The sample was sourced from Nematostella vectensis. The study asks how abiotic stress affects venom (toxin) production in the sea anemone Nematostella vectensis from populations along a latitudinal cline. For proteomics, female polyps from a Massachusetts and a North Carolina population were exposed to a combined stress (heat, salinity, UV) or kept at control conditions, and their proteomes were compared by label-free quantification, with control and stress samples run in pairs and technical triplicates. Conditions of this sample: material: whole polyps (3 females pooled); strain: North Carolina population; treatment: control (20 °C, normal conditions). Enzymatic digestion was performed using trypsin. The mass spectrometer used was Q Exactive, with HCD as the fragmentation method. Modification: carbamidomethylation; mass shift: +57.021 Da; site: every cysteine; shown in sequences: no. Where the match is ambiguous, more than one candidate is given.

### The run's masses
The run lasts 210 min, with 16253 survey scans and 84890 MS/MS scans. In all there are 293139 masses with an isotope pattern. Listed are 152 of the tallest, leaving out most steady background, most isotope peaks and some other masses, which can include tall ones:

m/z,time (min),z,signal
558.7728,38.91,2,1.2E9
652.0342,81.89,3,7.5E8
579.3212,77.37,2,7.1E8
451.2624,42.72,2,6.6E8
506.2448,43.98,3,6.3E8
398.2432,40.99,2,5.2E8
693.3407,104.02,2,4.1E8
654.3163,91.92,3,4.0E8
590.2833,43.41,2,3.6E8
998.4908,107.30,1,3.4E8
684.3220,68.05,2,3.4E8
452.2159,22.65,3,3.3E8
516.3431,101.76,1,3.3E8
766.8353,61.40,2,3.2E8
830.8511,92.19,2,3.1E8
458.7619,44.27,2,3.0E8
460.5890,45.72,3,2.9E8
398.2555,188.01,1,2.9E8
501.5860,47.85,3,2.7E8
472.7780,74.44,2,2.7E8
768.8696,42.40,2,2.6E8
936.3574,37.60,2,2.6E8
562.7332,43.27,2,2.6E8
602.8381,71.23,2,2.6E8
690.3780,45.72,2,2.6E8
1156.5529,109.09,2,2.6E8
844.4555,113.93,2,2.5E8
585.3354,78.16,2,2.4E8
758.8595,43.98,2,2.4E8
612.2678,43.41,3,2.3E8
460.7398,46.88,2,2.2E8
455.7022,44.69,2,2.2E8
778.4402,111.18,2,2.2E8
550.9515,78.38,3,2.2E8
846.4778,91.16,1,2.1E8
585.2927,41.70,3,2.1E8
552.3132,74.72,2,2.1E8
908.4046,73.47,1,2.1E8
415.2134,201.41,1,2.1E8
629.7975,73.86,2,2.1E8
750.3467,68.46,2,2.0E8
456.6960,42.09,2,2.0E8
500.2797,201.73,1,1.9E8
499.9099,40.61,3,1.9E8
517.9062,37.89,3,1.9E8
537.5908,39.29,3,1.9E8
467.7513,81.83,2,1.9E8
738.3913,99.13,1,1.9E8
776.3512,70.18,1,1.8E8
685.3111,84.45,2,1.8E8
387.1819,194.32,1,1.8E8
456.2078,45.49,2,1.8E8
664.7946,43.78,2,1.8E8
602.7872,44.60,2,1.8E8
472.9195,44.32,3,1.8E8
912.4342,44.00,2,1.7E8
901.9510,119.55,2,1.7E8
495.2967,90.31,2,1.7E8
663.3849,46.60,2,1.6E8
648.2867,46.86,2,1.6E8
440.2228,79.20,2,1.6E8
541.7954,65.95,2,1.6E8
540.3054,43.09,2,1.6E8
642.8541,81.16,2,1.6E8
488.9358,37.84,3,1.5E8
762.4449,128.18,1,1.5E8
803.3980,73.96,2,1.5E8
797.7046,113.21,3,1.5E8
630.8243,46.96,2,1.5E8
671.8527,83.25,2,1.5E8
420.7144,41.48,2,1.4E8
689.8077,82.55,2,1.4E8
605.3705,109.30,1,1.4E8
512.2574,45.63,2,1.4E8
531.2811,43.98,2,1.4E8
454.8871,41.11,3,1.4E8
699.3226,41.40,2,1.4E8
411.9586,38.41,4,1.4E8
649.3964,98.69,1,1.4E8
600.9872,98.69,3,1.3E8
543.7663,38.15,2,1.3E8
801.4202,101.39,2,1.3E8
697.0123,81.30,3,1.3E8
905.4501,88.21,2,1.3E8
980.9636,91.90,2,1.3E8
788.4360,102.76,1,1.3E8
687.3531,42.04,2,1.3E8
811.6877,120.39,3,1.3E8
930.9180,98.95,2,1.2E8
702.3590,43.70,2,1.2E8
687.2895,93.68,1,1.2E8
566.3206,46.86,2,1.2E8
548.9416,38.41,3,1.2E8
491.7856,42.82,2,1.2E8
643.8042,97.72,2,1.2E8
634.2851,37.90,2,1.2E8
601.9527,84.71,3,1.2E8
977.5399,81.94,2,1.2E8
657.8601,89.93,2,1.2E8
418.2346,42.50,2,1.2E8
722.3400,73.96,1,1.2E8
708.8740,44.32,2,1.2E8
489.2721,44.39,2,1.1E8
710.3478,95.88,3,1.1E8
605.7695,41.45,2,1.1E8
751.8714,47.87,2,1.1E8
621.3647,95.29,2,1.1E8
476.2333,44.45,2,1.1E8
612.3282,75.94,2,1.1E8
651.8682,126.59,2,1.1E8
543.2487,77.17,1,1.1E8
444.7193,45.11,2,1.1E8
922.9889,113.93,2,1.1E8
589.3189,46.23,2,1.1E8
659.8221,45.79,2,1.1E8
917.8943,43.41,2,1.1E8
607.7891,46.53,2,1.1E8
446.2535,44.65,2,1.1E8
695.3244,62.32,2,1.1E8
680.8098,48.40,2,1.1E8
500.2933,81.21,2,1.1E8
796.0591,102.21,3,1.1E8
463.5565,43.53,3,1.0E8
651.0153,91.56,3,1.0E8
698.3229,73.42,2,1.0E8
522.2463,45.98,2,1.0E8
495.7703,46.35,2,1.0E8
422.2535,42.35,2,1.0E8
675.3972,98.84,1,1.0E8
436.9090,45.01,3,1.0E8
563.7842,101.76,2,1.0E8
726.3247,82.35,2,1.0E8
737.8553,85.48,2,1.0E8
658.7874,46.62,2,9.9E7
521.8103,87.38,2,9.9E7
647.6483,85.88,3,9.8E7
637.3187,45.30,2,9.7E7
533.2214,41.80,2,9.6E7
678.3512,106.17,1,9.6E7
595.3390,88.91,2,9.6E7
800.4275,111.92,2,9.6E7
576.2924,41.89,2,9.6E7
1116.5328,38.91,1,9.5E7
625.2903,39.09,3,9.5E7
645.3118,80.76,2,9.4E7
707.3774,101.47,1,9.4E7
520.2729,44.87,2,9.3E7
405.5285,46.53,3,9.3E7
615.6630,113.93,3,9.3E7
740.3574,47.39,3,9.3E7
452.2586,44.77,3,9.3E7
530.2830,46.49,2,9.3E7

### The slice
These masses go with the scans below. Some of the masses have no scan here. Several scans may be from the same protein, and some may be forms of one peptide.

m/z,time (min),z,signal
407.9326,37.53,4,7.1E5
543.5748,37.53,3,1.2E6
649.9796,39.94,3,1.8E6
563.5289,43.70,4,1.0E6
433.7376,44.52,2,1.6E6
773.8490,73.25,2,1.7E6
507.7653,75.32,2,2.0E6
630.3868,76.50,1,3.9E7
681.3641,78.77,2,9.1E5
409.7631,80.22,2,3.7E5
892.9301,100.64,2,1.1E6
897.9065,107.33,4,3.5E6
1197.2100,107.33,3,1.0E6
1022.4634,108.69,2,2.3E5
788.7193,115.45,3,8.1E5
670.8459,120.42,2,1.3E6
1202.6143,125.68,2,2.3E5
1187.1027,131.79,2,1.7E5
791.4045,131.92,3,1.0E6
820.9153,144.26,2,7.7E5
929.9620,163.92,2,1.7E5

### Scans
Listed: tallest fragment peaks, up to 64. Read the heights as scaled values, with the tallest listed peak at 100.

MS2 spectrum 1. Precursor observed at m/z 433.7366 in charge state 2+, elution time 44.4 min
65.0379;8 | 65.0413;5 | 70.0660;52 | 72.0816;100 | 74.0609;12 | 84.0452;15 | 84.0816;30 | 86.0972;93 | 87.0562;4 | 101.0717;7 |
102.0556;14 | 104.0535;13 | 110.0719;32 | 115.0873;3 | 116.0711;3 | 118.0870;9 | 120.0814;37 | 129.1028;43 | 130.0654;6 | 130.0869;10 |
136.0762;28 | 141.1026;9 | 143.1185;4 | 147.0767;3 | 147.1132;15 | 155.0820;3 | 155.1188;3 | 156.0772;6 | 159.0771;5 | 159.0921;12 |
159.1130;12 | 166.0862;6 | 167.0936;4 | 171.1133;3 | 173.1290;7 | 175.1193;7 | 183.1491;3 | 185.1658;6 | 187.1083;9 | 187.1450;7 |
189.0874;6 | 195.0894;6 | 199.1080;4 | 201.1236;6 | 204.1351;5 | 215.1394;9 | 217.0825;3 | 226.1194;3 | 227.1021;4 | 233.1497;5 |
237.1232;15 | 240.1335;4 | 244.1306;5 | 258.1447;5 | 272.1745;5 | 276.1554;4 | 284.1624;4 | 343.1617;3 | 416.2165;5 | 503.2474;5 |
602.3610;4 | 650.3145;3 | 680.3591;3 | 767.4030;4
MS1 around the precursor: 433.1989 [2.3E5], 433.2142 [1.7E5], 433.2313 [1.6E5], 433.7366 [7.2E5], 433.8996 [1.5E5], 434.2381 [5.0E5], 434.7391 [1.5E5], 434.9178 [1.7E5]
Matched peaks: 147.1132 y1 +K, 602.3610 y5, 129.1028 y1-H2O, 130.0869 y1-NH3, 74.0609 a1, 237.1232 a2, 343.1617 internal-EVN, 72.0816 imm(V), 84.0452 imm(E-H2O), 84.0816 imm(K-NH3), 86.0972 imm(L/I), 87.0562 imm(N), 102.0556 imm(E), 136.0762 imm(Y)
Assignment: TYEVNIK [weak]
Protein: Ig-like domain-containing protein (NEMVEDRAFT_v1g80596, A7RGM0), if the peptide is right

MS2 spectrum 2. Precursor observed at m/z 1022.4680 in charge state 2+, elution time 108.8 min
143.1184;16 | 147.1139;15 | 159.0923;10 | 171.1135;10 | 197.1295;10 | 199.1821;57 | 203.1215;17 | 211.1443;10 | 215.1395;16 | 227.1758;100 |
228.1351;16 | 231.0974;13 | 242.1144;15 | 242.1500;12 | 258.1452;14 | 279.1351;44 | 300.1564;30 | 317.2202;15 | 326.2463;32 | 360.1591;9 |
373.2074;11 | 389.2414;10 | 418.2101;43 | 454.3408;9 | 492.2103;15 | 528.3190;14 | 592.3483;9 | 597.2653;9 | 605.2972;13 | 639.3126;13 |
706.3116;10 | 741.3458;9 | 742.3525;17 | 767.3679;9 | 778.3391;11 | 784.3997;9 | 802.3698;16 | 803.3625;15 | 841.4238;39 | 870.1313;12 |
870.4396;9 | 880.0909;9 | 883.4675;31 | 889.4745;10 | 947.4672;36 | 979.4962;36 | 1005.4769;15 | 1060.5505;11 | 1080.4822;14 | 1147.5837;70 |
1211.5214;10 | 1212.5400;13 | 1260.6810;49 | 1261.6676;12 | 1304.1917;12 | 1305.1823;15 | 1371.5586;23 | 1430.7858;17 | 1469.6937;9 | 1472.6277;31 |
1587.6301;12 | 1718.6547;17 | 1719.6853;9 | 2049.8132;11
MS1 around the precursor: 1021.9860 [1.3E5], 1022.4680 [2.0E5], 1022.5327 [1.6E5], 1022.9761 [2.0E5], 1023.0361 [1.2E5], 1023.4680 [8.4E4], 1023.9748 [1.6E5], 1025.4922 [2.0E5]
Matched peaks: 147.1139 y1 +K, 317.2202 y3 +AV, 592.3483 y5 +FQ, 1080.4822 y9, 1211.5214 y10 +M, 1371.5586 y11 +C, 1472.6277 y12 +T, 1587.6301 y13 +D, 1718.6547 y14 +M, 227.1758 b2 +LI, 326.2463 b3 +V, 597.2653 y10-H2O(2+), 199.1821 a2
Assignment: LIVMDTCMDEEDFQAVK [very strong]
Protein: Protein transport protein SEC23 (NEMVEDRAFT_v1g187740, A7SB00)

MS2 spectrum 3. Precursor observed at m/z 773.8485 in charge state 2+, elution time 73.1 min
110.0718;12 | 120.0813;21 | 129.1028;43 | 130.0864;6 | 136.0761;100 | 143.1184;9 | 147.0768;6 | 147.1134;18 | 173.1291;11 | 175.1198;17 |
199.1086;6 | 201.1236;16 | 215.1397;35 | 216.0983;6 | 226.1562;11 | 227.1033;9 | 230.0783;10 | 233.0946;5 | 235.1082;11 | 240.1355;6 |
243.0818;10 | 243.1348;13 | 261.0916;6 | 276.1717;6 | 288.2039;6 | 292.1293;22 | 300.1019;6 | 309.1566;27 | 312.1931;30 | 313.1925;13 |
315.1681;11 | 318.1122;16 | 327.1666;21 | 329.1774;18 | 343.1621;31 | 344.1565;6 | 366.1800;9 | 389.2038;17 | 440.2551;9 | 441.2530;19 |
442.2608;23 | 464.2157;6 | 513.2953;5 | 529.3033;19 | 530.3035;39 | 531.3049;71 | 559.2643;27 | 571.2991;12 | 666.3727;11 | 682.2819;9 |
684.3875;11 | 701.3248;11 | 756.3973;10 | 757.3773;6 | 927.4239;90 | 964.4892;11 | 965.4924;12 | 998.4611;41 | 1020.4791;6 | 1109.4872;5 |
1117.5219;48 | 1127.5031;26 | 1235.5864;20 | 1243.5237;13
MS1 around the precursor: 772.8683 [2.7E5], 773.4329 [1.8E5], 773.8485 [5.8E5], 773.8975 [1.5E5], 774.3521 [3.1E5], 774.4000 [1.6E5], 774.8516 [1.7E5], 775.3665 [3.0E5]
Matched peaks: 175.1198 y1 +R, 701.3248 y5, 927.4239 y7 +PE, 464.2157 y7(2+), 998.4611 y8 +A, 1127.5031 y9 +E, 292.1293 b3 +AGY, 1109.4872 y9-H2O, 120.0813 imm(F), 136.0761 imm(Y)
Assignment: AGYQEAPEYESFR [very strong]
Protein: Protein transport protein SEC23 (NEMVEDRAFT_v1g187740, A7SB00)

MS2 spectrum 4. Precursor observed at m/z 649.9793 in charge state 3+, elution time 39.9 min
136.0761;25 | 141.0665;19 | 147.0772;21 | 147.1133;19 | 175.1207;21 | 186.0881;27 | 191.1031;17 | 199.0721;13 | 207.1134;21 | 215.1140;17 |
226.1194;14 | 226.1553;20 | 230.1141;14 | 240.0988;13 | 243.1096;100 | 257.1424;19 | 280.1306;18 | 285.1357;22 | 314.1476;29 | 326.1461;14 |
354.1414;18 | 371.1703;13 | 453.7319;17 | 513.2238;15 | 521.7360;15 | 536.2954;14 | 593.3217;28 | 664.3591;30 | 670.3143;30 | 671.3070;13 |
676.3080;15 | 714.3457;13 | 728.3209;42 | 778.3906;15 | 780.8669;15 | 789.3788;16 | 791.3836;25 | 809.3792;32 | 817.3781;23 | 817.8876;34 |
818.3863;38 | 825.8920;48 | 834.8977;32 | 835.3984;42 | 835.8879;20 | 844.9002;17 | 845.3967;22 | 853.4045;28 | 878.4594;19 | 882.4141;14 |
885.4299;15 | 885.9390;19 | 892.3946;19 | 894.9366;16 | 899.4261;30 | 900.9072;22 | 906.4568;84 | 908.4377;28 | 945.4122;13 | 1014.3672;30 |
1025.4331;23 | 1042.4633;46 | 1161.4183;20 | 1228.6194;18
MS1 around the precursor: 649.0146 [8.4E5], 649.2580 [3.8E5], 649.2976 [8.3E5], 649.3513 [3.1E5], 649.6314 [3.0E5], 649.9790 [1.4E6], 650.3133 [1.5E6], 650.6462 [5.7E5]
Matched peaks: 280.1306 y2 +FN, 945.4122 y8, 1042.4633 y9 +P, 521.7360 y9(2+), 789.3788 y14(2+), 817.8876 y15(2+) +G, 853.4045 y16(2+) +A, 243.1096 b3 +GGQ, 314.1476 b4 +A, 371.1703 b5 +G, 778.3906 b9, 906.4568 b10 +Q, 453.7319 b10(2+), 1228.6194 b13 +PPQ, 791.3836 b16(2+) +HTD, 834.8977 b17(2+) +S, 908.4377 b18(2+) +F, 1025.4331 y9-NH3, 513.2238 y9-NH3(2+), 780.8669 y14-NH3(2+), 809.3792 y15-NH3(2+), 844.9002 y16-NH3(2+), 354.1414 b5-NH3, 825.8920 b17-H2O(2+), 899.4261 b18-H2O(2+), 215.1140 a3, 878.4594 a10, 186.0881 internal-GQ, 226.1194 internal-QP, 536.2954 internal-PRPGQ, 676.3080 internal-PPQHTD, 818.3863 y15(2+) iso1, 835.3984 b17(2+) iso1, 845.3967 y16-NH3(2+) iso1
Assignment: GGQAGPRPGQPPQHTDSFN [very strong]
Protein: Protein transport protein SEC23 (NEMVEDRAFT_v1g187740, A7SB00)

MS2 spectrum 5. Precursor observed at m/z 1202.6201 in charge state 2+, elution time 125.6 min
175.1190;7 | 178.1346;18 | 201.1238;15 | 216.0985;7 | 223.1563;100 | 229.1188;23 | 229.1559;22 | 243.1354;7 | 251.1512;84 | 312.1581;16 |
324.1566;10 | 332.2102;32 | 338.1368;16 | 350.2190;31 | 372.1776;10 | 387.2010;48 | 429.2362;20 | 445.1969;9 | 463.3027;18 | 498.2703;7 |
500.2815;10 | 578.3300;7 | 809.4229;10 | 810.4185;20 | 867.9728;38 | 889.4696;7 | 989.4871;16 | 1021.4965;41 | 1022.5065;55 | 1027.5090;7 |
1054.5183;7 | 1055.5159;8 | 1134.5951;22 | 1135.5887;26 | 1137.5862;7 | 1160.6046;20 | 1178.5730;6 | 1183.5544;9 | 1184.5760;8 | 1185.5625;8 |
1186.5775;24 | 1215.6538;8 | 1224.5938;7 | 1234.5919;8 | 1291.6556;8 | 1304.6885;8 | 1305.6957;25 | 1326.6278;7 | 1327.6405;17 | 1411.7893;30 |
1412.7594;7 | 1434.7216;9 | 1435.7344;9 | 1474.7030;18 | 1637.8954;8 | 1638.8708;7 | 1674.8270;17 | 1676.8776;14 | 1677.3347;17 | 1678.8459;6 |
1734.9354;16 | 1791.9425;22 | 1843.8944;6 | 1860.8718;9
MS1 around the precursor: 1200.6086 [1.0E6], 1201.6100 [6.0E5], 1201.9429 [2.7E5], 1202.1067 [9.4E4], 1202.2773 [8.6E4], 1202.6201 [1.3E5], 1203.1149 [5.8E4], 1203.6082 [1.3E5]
Matched peaks: 175.1190 y1 +R, 387.2010 y3 +PD, 500.2815 y4 +L, 989.4871 y9, 1215.6538 y11 +LL, 1411.7893 y13 +PV, 1637.8954 y15 +PE, 1734.9354 y16 +P, 867.9728 y16(2+), 1791.9425 y17 +G, 338.1368 b3 +SYS
Assignment: SYSFQGPPEPVLLDSSSILPDR [strong]
Protein: Protein transport protein SEC23 (NEMVEDRAFT_v1g187740, A7SB00)

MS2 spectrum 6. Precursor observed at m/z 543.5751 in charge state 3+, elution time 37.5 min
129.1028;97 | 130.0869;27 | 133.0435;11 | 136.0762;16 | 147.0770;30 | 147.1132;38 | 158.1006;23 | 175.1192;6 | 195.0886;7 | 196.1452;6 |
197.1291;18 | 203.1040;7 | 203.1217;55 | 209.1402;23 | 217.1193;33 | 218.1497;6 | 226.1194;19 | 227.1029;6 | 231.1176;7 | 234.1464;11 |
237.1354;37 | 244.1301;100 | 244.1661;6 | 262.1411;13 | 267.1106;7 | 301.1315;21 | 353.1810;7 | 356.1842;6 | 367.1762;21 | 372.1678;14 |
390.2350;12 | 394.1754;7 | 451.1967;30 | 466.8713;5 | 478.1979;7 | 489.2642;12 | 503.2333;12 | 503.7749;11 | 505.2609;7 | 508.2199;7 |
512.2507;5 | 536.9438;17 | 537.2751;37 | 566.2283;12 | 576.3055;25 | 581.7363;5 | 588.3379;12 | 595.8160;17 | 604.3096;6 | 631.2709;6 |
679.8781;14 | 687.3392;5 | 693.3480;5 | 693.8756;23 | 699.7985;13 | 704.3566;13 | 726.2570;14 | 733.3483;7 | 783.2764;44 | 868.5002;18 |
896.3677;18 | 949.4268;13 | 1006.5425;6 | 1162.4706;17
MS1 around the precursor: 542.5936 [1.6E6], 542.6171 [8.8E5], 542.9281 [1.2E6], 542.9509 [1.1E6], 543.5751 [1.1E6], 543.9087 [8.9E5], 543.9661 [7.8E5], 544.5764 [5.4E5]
Matched peaks: 147.1132 y1 +K, 234.1464 y2 +S, 394.1754 y3 +C, 451.1967 y4 +G, 566.2283 y5 +D, 726.2570 y6 +C, 783.2764 y7 +G, 896.3677 y8 +L, 1162.4706 y10 +HE, 581.7363 y10(2+), 631.2709 y11(2+) +V, 699.7985 y12(2+) +H, 466.8713 y12(3+), 231.1176 b2 +MV, 604.3096 b5 +HVH, 733.3483 b6 +E, 367.1762 b6(2+), 129.1028 y1-H2O, 130.0869 y1-NH3, 217.1193 y2-NH3, 203.1217 a2, 576.3055 a5, 133.0435 imm(C(cam))
Assignment: MVHVHELGCDGCSK [very strong]
Protein: Protein transport protein SEC23 (NEMVEDRAFT_v1g187740, A7SB00)

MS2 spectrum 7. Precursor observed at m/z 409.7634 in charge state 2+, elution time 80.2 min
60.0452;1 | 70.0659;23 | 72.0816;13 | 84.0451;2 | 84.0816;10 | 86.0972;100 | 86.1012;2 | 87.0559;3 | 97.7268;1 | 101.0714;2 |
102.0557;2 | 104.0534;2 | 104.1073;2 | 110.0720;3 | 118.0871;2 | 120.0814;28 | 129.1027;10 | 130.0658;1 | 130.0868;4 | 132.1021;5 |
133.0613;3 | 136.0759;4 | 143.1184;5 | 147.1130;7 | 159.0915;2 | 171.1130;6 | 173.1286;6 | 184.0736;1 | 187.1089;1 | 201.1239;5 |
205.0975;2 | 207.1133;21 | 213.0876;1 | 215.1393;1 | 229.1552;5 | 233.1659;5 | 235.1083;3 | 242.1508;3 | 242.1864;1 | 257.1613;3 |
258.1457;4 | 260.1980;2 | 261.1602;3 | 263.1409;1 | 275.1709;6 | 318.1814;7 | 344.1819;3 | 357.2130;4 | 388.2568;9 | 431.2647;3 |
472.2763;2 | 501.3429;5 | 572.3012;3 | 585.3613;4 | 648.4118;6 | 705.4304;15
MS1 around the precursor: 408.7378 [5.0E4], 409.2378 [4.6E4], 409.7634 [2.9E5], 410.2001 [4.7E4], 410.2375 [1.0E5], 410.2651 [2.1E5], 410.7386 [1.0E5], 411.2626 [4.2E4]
Matched peaks: 147.1130 y1 +K, 260.1980 y2 +I, 501.3429 y5 +GIA, 648.4118 y6 +F, 705.4304 y7 +G, 171.1130 b2 +LG, 318.1814 b3 +F, 129.1027 y1-H2O, 130.0868 y1-NH3, 242.1864 y2-H2O, 143.1184 a2, 205.0975 internal-GF, 242.1508 internal-GIA, 84.0816 imm(K-NH3), 86.0972 imm(L/I), 120.0814 imm(F)
Assignment: LGFGIAIK [moderate]
Protein: Uncharacterized protein (NEMVEDRAFT_v1g224030, A7T936), if the peptide is right

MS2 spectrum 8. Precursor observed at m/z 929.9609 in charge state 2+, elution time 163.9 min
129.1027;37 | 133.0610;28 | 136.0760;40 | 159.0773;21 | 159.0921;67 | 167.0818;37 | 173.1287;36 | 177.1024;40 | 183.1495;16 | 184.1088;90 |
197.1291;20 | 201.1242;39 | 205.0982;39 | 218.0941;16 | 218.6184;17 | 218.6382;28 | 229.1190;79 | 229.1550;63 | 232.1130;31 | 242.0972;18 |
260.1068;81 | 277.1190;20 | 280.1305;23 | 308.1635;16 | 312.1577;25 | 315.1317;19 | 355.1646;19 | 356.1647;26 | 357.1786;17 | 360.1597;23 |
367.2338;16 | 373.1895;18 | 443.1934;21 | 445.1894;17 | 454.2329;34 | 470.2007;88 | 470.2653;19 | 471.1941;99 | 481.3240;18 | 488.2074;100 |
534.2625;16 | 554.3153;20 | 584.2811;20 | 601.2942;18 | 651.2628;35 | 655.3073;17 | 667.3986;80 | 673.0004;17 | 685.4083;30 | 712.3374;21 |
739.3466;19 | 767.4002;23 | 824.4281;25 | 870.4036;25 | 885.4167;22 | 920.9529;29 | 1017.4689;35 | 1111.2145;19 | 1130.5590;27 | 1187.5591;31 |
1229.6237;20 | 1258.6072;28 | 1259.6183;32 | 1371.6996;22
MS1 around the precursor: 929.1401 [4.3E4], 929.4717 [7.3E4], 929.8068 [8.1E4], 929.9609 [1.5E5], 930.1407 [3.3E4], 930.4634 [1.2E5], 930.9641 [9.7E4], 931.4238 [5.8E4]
Matched peaks: 133.0610 y2 +GG, 280.1305 y3 +F, 870.4036 y8, 1017.4689 y9 +F, 1130.5590 y10 +I, 1187.5591 y11 +G, 1258.6072 y12 +A, 1371.6996 y13 +I, 260.1068 b2 +QM, 373.1895 b3 +L, 601.2942 b5 +DI, 242.0972 b2-H2O, 356.1647 b3-NH3, 470.2007 b4-H2O, 471.1941 b4-NH3, 584.2811 b5-NH3, 655.3073 b6-NH3, 712.3374 b7-NH3, 824.4281 b8-H2O, 1229.6237 b11-NH3, 232.1130 a2, 920.9529 parent-H2O(2+), 357.1786 internal-DIAG, 360.1597 internal-MLD, 1259.6183 y12 iso1
Assignment: QMLDIAGIFKEFEGFGG [very strong]
Protein: 4-hydroxy-2-oxoglutarate aldolase, mitochondrial (NEMVEDRAFT_v1g82674, A7RIM3)

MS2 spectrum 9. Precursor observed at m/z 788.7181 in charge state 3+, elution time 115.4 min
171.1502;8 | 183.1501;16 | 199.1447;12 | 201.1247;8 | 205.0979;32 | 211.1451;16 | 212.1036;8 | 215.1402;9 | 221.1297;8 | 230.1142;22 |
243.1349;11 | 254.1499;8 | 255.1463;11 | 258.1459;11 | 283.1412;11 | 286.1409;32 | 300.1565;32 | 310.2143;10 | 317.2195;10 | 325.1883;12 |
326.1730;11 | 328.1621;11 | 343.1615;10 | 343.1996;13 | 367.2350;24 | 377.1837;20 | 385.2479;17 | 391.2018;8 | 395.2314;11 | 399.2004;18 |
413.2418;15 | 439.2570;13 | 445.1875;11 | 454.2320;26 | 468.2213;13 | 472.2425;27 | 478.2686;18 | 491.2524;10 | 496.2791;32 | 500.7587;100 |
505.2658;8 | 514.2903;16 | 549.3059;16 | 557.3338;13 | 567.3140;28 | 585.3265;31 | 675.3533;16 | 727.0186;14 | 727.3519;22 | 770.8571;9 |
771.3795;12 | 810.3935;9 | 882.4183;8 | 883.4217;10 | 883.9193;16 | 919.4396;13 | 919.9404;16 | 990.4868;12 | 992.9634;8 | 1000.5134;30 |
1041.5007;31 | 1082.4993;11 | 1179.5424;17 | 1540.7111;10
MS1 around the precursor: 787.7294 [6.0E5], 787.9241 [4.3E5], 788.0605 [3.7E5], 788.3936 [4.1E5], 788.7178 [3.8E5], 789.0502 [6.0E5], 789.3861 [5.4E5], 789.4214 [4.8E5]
Matched peaks: 317.2195 y3 +AVK, 1000.5134 y9, 500.7587 y9(2+), 810.3935 y14(2+), 883.9193 y15(2+) +F, 919.4396 y16(2+) +A, 992.9634 y17(2+) +F, 1041.5007 y18(2+) +P, 727.0186 y19(3+) +P, 283.1412 b4, 727.3519 b8-H2O, 255.1463 a4, 286.1409 internal-DAV, 919.9404 y16(2+) iso1
Assignment: GAGPPFAFVEFEDPRDAEDAVK [strong]
Protein: RRM domain-containing protein (NEMVEDRAFT_v1g202761, A7RVI6)

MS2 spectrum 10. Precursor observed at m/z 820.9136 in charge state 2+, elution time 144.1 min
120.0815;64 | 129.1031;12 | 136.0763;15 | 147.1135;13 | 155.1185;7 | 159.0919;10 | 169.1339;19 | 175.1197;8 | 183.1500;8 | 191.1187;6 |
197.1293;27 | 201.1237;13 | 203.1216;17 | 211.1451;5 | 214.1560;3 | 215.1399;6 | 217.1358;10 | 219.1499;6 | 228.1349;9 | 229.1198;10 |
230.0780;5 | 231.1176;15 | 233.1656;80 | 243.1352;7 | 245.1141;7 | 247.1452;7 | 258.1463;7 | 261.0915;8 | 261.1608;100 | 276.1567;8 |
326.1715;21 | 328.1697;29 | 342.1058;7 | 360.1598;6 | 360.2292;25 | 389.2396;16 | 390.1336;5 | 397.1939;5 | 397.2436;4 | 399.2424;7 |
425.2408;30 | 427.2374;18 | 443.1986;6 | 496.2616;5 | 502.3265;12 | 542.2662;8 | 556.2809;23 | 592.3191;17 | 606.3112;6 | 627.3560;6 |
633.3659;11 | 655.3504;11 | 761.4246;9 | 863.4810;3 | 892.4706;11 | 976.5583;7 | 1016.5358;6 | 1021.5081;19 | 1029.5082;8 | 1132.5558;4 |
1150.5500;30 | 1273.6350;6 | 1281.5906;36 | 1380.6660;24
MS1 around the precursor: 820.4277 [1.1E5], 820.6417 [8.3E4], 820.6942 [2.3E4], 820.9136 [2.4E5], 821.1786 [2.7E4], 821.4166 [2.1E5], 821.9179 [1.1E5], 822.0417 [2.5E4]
Matched peaks: no assignments
Assignment: unknown

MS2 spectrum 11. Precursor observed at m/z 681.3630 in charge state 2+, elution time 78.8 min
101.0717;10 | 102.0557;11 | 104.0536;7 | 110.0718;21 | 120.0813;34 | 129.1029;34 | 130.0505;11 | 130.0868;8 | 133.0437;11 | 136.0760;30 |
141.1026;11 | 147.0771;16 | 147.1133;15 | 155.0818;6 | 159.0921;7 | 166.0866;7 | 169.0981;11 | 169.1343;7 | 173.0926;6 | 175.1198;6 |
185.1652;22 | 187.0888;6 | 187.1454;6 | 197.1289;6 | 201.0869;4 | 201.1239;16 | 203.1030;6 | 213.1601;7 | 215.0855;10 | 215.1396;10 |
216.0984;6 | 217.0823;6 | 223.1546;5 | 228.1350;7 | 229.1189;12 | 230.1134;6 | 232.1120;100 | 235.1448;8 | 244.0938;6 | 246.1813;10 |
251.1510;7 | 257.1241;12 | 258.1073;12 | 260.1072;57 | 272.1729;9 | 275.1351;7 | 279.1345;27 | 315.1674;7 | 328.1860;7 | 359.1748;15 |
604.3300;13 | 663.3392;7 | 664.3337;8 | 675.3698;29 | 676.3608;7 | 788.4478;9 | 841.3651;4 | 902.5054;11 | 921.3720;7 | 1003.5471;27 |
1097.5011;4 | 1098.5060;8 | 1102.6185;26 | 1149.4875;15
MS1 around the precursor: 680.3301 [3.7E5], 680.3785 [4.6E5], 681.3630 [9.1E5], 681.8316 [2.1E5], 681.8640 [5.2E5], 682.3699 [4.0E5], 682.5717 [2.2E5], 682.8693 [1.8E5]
Matched peaks: 147.1133 y1 +K, 246.1813 y2 +V, 604.3300 y6, 675.3698 y7 +A, 788.4478 y8 +I, 902.5054 y9 +N, 1003.5471 y10 +T, 1102.6185 y11 +V, 260.1072 b2 +CV, 359.1748 b3 +V, 129.1029 y1-H2O, 130.0868 y1-NH3, 1098.5060 b11-H2O, 133.0437 a1, 232.1120 a2, 216.0984 internal-AGS, 315.1674 internal-VTN
Assignment: CVVTNIAGSVDVK [very strong]
Protein: Ig-like domain-containing protein (NEMVEDRAFT_v1g80596, A7RGM0)

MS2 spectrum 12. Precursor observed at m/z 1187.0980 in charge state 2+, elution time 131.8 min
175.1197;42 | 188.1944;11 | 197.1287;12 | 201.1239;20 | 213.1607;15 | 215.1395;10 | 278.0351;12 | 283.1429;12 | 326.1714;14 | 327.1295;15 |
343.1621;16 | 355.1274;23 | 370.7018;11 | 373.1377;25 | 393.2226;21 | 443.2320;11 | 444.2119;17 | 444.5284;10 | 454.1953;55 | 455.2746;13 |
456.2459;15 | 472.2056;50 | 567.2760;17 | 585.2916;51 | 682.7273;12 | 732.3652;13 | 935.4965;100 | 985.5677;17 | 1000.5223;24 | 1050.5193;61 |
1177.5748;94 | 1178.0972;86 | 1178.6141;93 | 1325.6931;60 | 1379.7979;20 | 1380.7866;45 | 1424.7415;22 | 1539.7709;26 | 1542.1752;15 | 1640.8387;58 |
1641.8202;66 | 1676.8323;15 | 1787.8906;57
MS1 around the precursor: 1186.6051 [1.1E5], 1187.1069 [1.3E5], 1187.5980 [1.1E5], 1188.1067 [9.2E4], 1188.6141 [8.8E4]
Matched peaks: 175.1197 y1 +R, 393.2226 y3 +FA, 935.4965 y9, 1050.5193 y10 +D, 1178.6141 y11 +K, 1325.6931 y12 +F, 1424.7415 y13 +V, 1539.7709 y14 +D, 1640.8387 y15 +T, 1787.8906 y16 +F, 1000.5223 y18(2+) +VL, 373.1377 b4, 472.2056 b5 +V, 585.2916 b6 +L, 732.3652 b7 +F, 355.1274 b4-H2O, 454.1953 b5-H2O, 567.2760 b6-H2O, 444.2119 a5, 1177.5748 parent-H2O(2+), 1178.0972 parent-NH3(2+), 213.1607 internal-VL, 343.1621 internal-AGDV
Assignment: EAGDVLFTDVFKDGTGVVEFAR as its M+1 isotope [very strong]
Protein: RRM domain-containing protein (NEMVEDRAFT_v1g202761, A7RVI6)

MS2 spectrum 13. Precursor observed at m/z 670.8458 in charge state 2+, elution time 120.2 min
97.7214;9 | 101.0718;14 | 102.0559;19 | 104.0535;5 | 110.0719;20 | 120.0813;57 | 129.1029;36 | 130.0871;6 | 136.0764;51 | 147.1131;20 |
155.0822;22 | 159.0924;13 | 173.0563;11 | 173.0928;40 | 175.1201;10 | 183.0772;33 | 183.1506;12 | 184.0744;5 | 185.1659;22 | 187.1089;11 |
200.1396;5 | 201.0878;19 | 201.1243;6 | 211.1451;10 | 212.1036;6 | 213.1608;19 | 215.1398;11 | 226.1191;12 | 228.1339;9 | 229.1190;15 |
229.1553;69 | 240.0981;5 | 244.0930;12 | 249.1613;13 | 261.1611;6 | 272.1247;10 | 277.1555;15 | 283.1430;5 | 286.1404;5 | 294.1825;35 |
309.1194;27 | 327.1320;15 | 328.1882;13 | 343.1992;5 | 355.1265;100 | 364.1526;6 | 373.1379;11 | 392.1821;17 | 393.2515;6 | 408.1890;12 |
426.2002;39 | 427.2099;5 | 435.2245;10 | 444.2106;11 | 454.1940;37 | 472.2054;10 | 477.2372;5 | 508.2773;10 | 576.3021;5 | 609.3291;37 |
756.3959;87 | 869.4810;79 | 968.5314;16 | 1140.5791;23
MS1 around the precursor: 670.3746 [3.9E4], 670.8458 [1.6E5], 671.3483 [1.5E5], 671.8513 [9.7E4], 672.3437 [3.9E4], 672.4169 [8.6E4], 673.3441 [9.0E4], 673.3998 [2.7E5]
Matched peaks: 147.1131 y1 +K, 294.1825 y2 +F, 393.2515 y3 +V, 508.2773 y4 +D, 609.3291 y5 +T, 756.3959 y6 +F, 869.4810 y7 +L, 201.0878 b2 +EA, 373.1379 b4 +GD, 472.2054 b5 +V, 129.1029 y1-H2O, 130.0871 y1-NH3, 277.1555 y2-NH3, 183.0772 b2-H2O, 240.0981 b3-H2O, 355.1265 b4-H2O, 454.1940 b5-H2O, 102.0559 a1, 173.0928 a2, 444.2106 a5, 173.0563 internal-GD, 185.1659 internal-VL-CO, 213.1608 internal-VL, 244.0930 internal-AGD, 261.1611 internal-LF, 272.1247 internal-GDV, 328.1882 internal-DVL, 364.1526 internal-FTD, 477.2372 internal-LFTD, 120.0813 imm(F)
Assignment: EAGDVLFTDVFK [very strong]
Protein: RRM domain-containing protein (NEMVEDRAFT_v1g202761, A7RVI6)

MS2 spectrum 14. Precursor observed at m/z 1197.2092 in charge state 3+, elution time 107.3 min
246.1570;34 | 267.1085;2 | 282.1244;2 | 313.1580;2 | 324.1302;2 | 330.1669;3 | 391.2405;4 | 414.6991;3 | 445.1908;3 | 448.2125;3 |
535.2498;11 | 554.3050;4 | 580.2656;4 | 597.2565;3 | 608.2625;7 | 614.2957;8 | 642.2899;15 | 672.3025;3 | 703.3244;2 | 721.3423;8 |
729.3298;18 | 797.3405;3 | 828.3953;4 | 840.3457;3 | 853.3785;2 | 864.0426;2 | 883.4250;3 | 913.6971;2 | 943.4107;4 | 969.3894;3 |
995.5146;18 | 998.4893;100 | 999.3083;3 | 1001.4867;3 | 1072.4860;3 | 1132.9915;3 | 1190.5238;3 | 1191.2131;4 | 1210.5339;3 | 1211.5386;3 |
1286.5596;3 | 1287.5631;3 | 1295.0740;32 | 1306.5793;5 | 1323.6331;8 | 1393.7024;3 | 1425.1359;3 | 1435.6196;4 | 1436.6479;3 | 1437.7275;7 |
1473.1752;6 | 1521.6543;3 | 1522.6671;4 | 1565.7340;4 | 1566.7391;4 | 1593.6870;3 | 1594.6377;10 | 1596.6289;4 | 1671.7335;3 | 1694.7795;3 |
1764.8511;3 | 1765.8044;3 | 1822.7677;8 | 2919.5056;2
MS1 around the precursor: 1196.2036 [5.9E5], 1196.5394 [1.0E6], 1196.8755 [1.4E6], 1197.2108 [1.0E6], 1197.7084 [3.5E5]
Matched peaks: 246.1570 y2 +AR, 448.2125 y4 +SD, 535.2498 y5 +S, 672.3025 y6 +H, 729.3298 y7 +G, 828.3953 y8 +V, 414.6991 y8(2+), 943.4107 y9 +D, 1072.4860 y10 +E, 1306.5793 y12 +SF, 1435.6196 y13 +E, 1522.6671 y14 +S, 1593.6870 y15 +A, 797.3405 y15(2+), 1822.7677 y18 +GGD, 1473.1752 y29(2+), 642.2899 b5, 853.3785 b8 +PGG, 1210.5339 b11 +EEV, 1323.6331 b12 +L, 1565.7340 b14 +LE, 1764.8511 b16 +QA, 721.3423 b6-H2O, 614.2957 a5, 1190.5238 parent-NH3(3+), 1211.5386 b11 iso1, 1566.7391 b14 iso1
Assignment: FLDEHPGGEEVLLEQAGGDASESFEDVGHSSDAR as its M+3 isotope [moderate] / FLDEHPGGEEVLLEQ[+0.9840]AGGDASESFEDVGHSSDAR as its M+2 isotope [very weak]
Protein: Cytochrome b5 (NEMVEDRAFT_v1g107007, A7S6Y9)

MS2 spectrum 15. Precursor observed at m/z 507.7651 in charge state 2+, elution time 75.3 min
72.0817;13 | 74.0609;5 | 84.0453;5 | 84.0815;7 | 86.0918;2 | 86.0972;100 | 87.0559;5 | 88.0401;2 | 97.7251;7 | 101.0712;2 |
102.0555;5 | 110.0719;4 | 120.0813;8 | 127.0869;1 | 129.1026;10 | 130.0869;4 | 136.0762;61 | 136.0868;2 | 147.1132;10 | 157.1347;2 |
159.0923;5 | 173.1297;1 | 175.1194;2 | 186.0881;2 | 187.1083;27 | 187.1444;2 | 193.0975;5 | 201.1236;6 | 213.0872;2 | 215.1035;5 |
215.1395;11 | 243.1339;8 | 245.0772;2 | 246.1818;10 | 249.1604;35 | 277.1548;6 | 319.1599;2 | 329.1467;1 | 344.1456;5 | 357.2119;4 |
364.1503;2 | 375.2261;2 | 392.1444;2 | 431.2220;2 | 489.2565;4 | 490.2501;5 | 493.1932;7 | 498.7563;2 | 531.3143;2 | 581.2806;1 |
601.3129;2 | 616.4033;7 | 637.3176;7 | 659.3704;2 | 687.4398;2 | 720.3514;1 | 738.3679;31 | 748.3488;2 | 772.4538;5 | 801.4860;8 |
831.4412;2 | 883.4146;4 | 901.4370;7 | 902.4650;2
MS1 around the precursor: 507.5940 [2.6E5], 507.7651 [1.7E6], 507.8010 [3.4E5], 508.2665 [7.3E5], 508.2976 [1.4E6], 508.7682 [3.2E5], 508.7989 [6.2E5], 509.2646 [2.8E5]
Matched peaks: 147.1132 y1 +K, 246.1818 y2 +V, 375.2261 y3 +E, 490.2501 y4 +D, 637.3176 y5 +F, 319.1599 y5(2+), 738.3679 y6 +T, 901.4370 y7 +Y, 277.1548 b2 +LY, 129.1026 y1-H2O, 130.0869 y1-NH3, 357.2119 y3-H2O, 720.3514 y6-H2O, 883.4146 y7-H2O, 249.1604 a2, 498.7563 parent-H2O(2+), 245.0772 internal-DE, 344.1456 internal-DEV, 364.1503 internal-TFD, 392.1444 internal-FDE, 493.1932 internal-TFDE, 72.0817 imm(V), 74.0609 imm(T), 84.0453 imm(E-H2O), 84.0815 imm(K-NH3), 86.0972 imm(L/I), 88.0401 imm(D), 102.0555 imm(E), 120.0813 imm(F), 136.0762 imm(Y)
Assignment: LYTFDEVK [very strong]
Protein: Cytochrome b5 (NEMVEDRAFT_v1g107007, A7S6Y9)

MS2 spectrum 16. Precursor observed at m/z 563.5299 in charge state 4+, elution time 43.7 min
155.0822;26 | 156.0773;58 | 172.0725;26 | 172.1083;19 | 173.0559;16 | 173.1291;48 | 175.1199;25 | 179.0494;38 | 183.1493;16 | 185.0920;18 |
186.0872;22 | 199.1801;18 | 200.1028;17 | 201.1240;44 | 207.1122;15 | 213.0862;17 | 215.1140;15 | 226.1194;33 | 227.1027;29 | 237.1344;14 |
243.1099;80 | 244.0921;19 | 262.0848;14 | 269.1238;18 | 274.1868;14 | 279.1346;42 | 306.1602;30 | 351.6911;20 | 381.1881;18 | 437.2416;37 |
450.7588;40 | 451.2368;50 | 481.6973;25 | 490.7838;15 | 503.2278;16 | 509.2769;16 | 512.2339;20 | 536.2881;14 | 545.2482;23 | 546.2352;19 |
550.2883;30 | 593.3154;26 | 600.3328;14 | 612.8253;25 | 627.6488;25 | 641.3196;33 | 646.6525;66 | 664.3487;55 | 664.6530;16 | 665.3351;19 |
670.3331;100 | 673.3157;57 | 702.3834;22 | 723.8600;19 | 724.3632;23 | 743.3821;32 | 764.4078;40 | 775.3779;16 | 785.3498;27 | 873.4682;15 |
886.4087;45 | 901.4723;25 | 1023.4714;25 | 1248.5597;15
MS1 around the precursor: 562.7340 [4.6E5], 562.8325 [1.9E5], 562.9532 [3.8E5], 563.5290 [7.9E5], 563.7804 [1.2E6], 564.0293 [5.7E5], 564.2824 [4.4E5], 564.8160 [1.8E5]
Against scan 4, the neutral mass is about 303.17 Da heavier. Shared peaks include scan 4's b3. Shifted by that mass, divided by the ion's charge: scan 4's y8 to 1248.5597 (y10 here), y9(2+) to 673.3157 (y11(2+) here).
Matched peaks: 670.3331 y5, 785.3498 y6 +D, 886.4087 y7 +T, 1023.4714 y8 +H, 512.2339 y8(2+), 1248.5597 y10 +PQ, 673.3157 y11(2+) +P, 627.6488 y16(3+), 646.6525 y17(3+) +G, 243.1099 b3 +GGQ, 503.2278 y8-H2O(2+), 381.1881 b9-NH3(2+), 215.1140 a3, 226.1194 internal-AGP
Assignment: GGQAGPRPGQPPQHTDSFNRF [strong]
Protein: Protein transport protein SEC23 (NEMVEDRAFT_v1g187740, A7SB00)

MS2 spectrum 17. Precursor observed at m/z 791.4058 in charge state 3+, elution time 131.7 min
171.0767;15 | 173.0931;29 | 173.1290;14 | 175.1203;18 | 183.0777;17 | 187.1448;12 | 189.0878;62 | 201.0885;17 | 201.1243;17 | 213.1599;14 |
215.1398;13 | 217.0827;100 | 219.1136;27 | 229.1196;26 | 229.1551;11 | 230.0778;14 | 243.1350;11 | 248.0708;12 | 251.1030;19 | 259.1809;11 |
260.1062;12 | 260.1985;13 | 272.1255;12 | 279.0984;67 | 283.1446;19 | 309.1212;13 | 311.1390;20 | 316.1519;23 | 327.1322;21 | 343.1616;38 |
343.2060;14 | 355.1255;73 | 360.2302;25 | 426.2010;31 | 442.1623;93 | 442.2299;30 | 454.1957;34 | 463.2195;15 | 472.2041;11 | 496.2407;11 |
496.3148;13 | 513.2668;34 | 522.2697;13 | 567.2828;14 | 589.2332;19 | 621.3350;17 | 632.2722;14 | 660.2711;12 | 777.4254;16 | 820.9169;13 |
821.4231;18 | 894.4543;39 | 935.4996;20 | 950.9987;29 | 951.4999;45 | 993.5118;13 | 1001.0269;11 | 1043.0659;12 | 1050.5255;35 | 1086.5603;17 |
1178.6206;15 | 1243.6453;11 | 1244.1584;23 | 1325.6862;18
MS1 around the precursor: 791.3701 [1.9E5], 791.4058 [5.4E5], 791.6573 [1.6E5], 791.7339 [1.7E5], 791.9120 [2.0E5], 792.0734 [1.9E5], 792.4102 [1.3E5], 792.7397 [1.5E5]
Relative to scan 13, this peptide measures about 1031.52 Da heavier. The peaks in common include that scan's b2 and b5. Moved by the same mass: that scan's y1 to 1178.6206 (y11 here), y2 to 1325.6862 (y12 here).
Matched peaks: 175.1203 y1 +R, 522.2697 y4 +EFA, 621.3350 y5 +V, 777.4254 y7 +GV, 935.4996 y9 +GT, 1050.5255 y10 +D, 1178.6206 y11 +K, 1325.6862 y12 +F, 820.9169 y15(2+) +TDV, 894.4543 y16(2+) +F, 950.9987 y17(2+) +L, 1086.5603 y20(2+) +GDV, 201.0885 b2 +EA, 472.2041 b5 +GDV, 183.0777 b2-H2O, 355.1255 b4-H2O, 454.1957 b5-H2O, 567.2828 b6-H2O, 173.0931 a2, 272.1255 internal-GDV, 316.1519 internal-TDV, 343.1616 internal-AGDV, 360.2302 internal-VLF, 463.2195 internal-FTDV, 821.4231 y15(2+) iso1, 951.4999 y17(2+) iso1
Assignment: EAGDVLFTDVFKDGTGVVEFAR [very strong]
Protein: RRM domain-containing protein (NEMVEDRAFT_v1g202761, A7RVI6)

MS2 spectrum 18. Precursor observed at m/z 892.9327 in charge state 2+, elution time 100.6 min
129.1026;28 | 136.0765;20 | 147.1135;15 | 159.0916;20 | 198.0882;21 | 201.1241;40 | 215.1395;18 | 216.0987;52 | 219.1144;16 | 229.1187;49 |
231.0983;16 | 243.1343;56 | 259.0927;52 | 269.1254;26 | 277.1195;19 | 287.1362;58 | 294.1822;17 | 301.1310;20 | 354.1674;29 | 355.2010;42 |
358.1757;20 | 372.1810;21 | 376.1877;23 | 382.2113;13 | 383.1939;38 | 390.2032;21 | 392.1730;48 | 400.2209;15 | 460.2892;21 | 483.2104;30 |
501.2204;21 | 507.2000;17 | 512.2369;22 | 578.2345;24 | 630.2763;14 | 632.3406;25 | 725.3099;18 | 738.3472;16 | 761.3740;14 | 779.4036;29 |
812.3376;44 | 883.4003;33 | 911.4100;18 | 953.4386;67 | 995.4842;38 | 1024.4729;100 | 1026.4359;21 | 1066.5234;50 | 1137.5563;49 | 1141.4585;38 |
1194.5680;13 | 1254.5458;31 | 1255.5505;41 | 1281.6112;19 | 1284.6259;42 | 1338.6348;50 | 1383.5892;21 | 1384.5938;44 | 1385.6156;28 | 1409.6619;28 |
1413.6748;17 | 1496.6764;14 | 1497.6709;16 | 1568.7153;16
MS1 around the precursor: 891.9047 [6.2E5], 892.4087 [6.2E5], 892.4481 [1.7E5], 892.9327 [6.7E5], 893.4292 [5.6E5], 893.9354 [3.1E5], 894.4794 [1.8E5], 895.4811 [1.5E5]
Matched peaks: 147.1135 y1 +K, 294.1822 y2 +F, 738.3472 y6, 953.4386 y8 +SQ, 1024.4729 y9 +A, 1137.5563 y10 +L, 1284.6259 y11 +F, 1413.6748 y12 +E, 259.0927 b2 +EE, 372.1810 b3 +L, 501.2204 b4 +E, 761.3740 b6 +FL, 129.1026 y1-H2O, 354.1674 b3-H2O, 483.2104 b4-H2O, 630.2763 b5-H2O, 231.0983 a2, 269.1254 internal-ASQ-H2O, 287.1362 internal-ASQ, 390.2032 internal-LEF, 400.2209 internal-LASQ
Assignment: EELEFLASQNSDQFK [strong]
Protein: NADH-cytochrome b5 reductase (NEMVEDRAFT_v1g167869, A7S8X8)

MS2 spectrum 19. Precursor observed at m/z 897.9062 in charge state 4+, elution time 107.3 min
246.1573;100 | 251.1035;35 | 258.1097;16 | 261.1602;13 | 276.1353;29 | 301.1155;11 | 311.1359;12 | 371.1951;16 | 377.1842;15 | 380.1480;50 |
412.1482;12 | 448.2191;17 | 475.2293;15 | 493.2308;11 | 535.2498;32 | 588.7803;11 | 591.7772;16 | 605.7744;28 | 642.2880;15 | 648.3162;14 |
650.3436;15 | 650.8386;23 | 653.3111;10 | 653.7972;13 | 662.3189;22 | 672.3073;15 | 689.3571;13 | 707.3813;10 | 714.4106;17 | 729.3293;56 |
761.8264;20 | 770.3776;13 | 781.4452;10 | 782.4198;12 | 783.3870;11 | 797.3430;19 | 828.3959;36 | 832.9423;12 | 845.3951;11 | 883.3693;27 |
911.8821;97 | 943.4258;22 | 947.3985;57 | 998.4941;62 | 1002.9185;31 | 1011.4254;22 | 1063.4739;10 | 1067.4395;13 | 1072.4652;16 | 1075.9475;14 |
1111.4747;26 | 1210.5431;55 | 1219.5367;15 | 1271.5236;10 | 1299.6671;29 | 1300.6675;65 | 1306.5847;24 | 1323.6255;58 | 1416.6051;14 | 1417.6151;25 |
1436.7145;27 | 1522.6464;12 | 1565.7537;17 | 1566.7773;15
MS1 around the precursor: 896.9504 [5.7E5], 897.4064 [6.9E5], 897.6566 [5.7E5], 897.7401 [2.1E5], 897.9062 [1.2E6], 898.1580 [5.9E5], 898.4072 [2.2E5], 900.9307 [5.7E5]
Matched peaks: 246.1573 y2 +AR, 448.2191 y4 +SD, 535.2498 y5 +S, 672.3073 y6 +H, 729.3293 y7 +G, 828.3959 y8 +V, 943.4258 y9 +D, 1072.4652 y10 +E, 1219.5367 y11 +F, 1306.5847 y12 +S, 1522.6464 y14 +SE, 761.8264 y14(2+), 797.3430 y15(2+) +A, 883.3693 y17(2+) +GD, 911.8821 y18(2+) +G, 947.3985 y19(2+) +A, 1011.4254 y20(2+) +Q, 1075.9475 y21(2+) +E, 261.1602 b2 +FL, 642.2880 b5 +DEH, 1111.4747 b10, 1210.5431 b11 +V, 605.7744 b11(2+), 1323.6255 b12 +L, 662.3189 b12(2+), 1436.7145 b13 +L, 1565.7537 b14 +E, 783.3870 b14(2+), 1417.6151 y13-H2O, 1002.9185 y20-NH3(2+), 1067.4395 y21-NH3(2+), 653.3111 b12-H2O(2+), 258.1097 internal-EQ, 301.1155 internal-AGGD, 371.1951 internal-LEQ
Assignment: FLDEHPGGEEVLLEQAGGDASESFEDVGHSSDAR as its M+2 isotope [very strong]
Protein: Cytochrome b5 (NEMVEDRAFT_v1g107007, A7S6Y9)

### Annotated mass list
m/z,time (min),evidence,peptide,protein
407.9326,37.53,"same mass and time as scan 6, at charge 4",MVHVHELGCDGCSK,Protein transport protein SEC23 (A7SB00)
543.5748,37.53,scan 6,MVHVHELGCDGCSK,Protein transport protein SEC23 (A7SB00)
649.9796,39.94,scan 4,GGQAGPRPGQPPQHTDSFN,Protein transport protein SEC23 (A7SB00)
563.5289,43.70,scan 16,GGQAGPRPGQPPQHTDSFNRF,Protein transport protein SEC23 (A7SB00)
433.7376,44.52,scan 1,TYEVNIK (only a guess),"Ig-like domain-containing protein (A7RGM0), if the peptide is right"
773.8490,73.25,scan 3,AGYQEAPEYESFR,Protein transport protein SEC23 (A7SB00)
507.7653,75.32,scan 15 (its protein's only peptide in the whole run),LYTFDEVK,Cytochrome b5 (A7S6Y9) (rests on one peptide)
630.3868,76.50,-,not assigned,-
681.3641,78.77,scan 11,CVVTNIAGSVDVK,Ig-like domain-containing protein (A7RGM0)
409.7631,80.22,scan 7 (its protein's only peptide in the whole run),LGFGIAIK (uncertain),"Uncharacterized protein (A7T936), if the peptide is right (rests on one peptide)"
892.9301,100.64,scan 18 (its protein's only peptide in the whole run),EELEFLASQNSDQFK,NADH-cytochrome b5 reductase (A7S8X8) (rests on one peptide)
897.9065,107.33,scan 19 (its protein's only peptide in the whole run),FLDEHPGGEEVLLEQAGGDASESFEDVGHSSDAR as its M+2 isotope,Cytochrome b5 (A7S6Y9) (rests on one peptide)
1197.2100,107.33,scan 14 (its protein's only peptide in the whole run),FLDEHPGGEEVLLEQAGGDASESFEDVGHSSDAR as its M+3 isotope (uncertain),Cytochrome b5 (A7S6Y9) (rests on one peptide)
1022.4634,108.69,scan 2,LIVMDTCMDEEDFQAVK,Protein transport protein SEC23 (A7SB00)
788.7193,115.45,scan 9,GAGPPFAFVEFEDPRDAEDAVK,RRM domain-containing protein (A7RVI6)
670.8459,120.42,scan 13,EAGDVLFTDVFK,RRM domain-containing protein (A7RVI6)
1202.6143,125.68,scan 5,SYSFQGPPEPVLLDSSSILPDR,Protein transport protein SEC23 (A7SB00)
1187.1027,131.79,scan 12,EAGDVLFTDVFKDGTGVVEFAR as its M+1 isotope,RRM domain-containing protein (A7RVI6)
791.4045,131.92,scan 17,EAGDVLFTDVFKDGTGVVEFAR,RRM domain-containing protein (A7RVI6)
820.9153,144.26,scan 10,not assigned,-
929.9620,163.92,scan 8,QMLDIAGIFKEFEGFGG,"4-hydroxy-2-oxoglutarate aldolase, mitochondrial (A7RIM3)"

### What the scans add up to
- Scans 2, 3, 4, 5, 6 and 16: 6 peptides of Protein transport protein SEC23 (NEMVEDRAFT_v1g187740, A7SB00). These scans cover residues 133-149, 173-186, 213-233, 628-649 and 673-685 of its 769 residues.
- Scans 9, 12, 13 and 17: 3 peptides of RRM domain-containing protein (NEMVEDRAFT_v1g202761, A7RVI6). These scans cover residues 45-66 and 118-139 of its 223 residues.
- Scans 14, 15 and 19: 2 peptides of Cytochrome b5 (NEMVEDRAFT_v1g107007, A7S6Y9). These scans cover residues 9-16 and 38-71 of its 87 residues.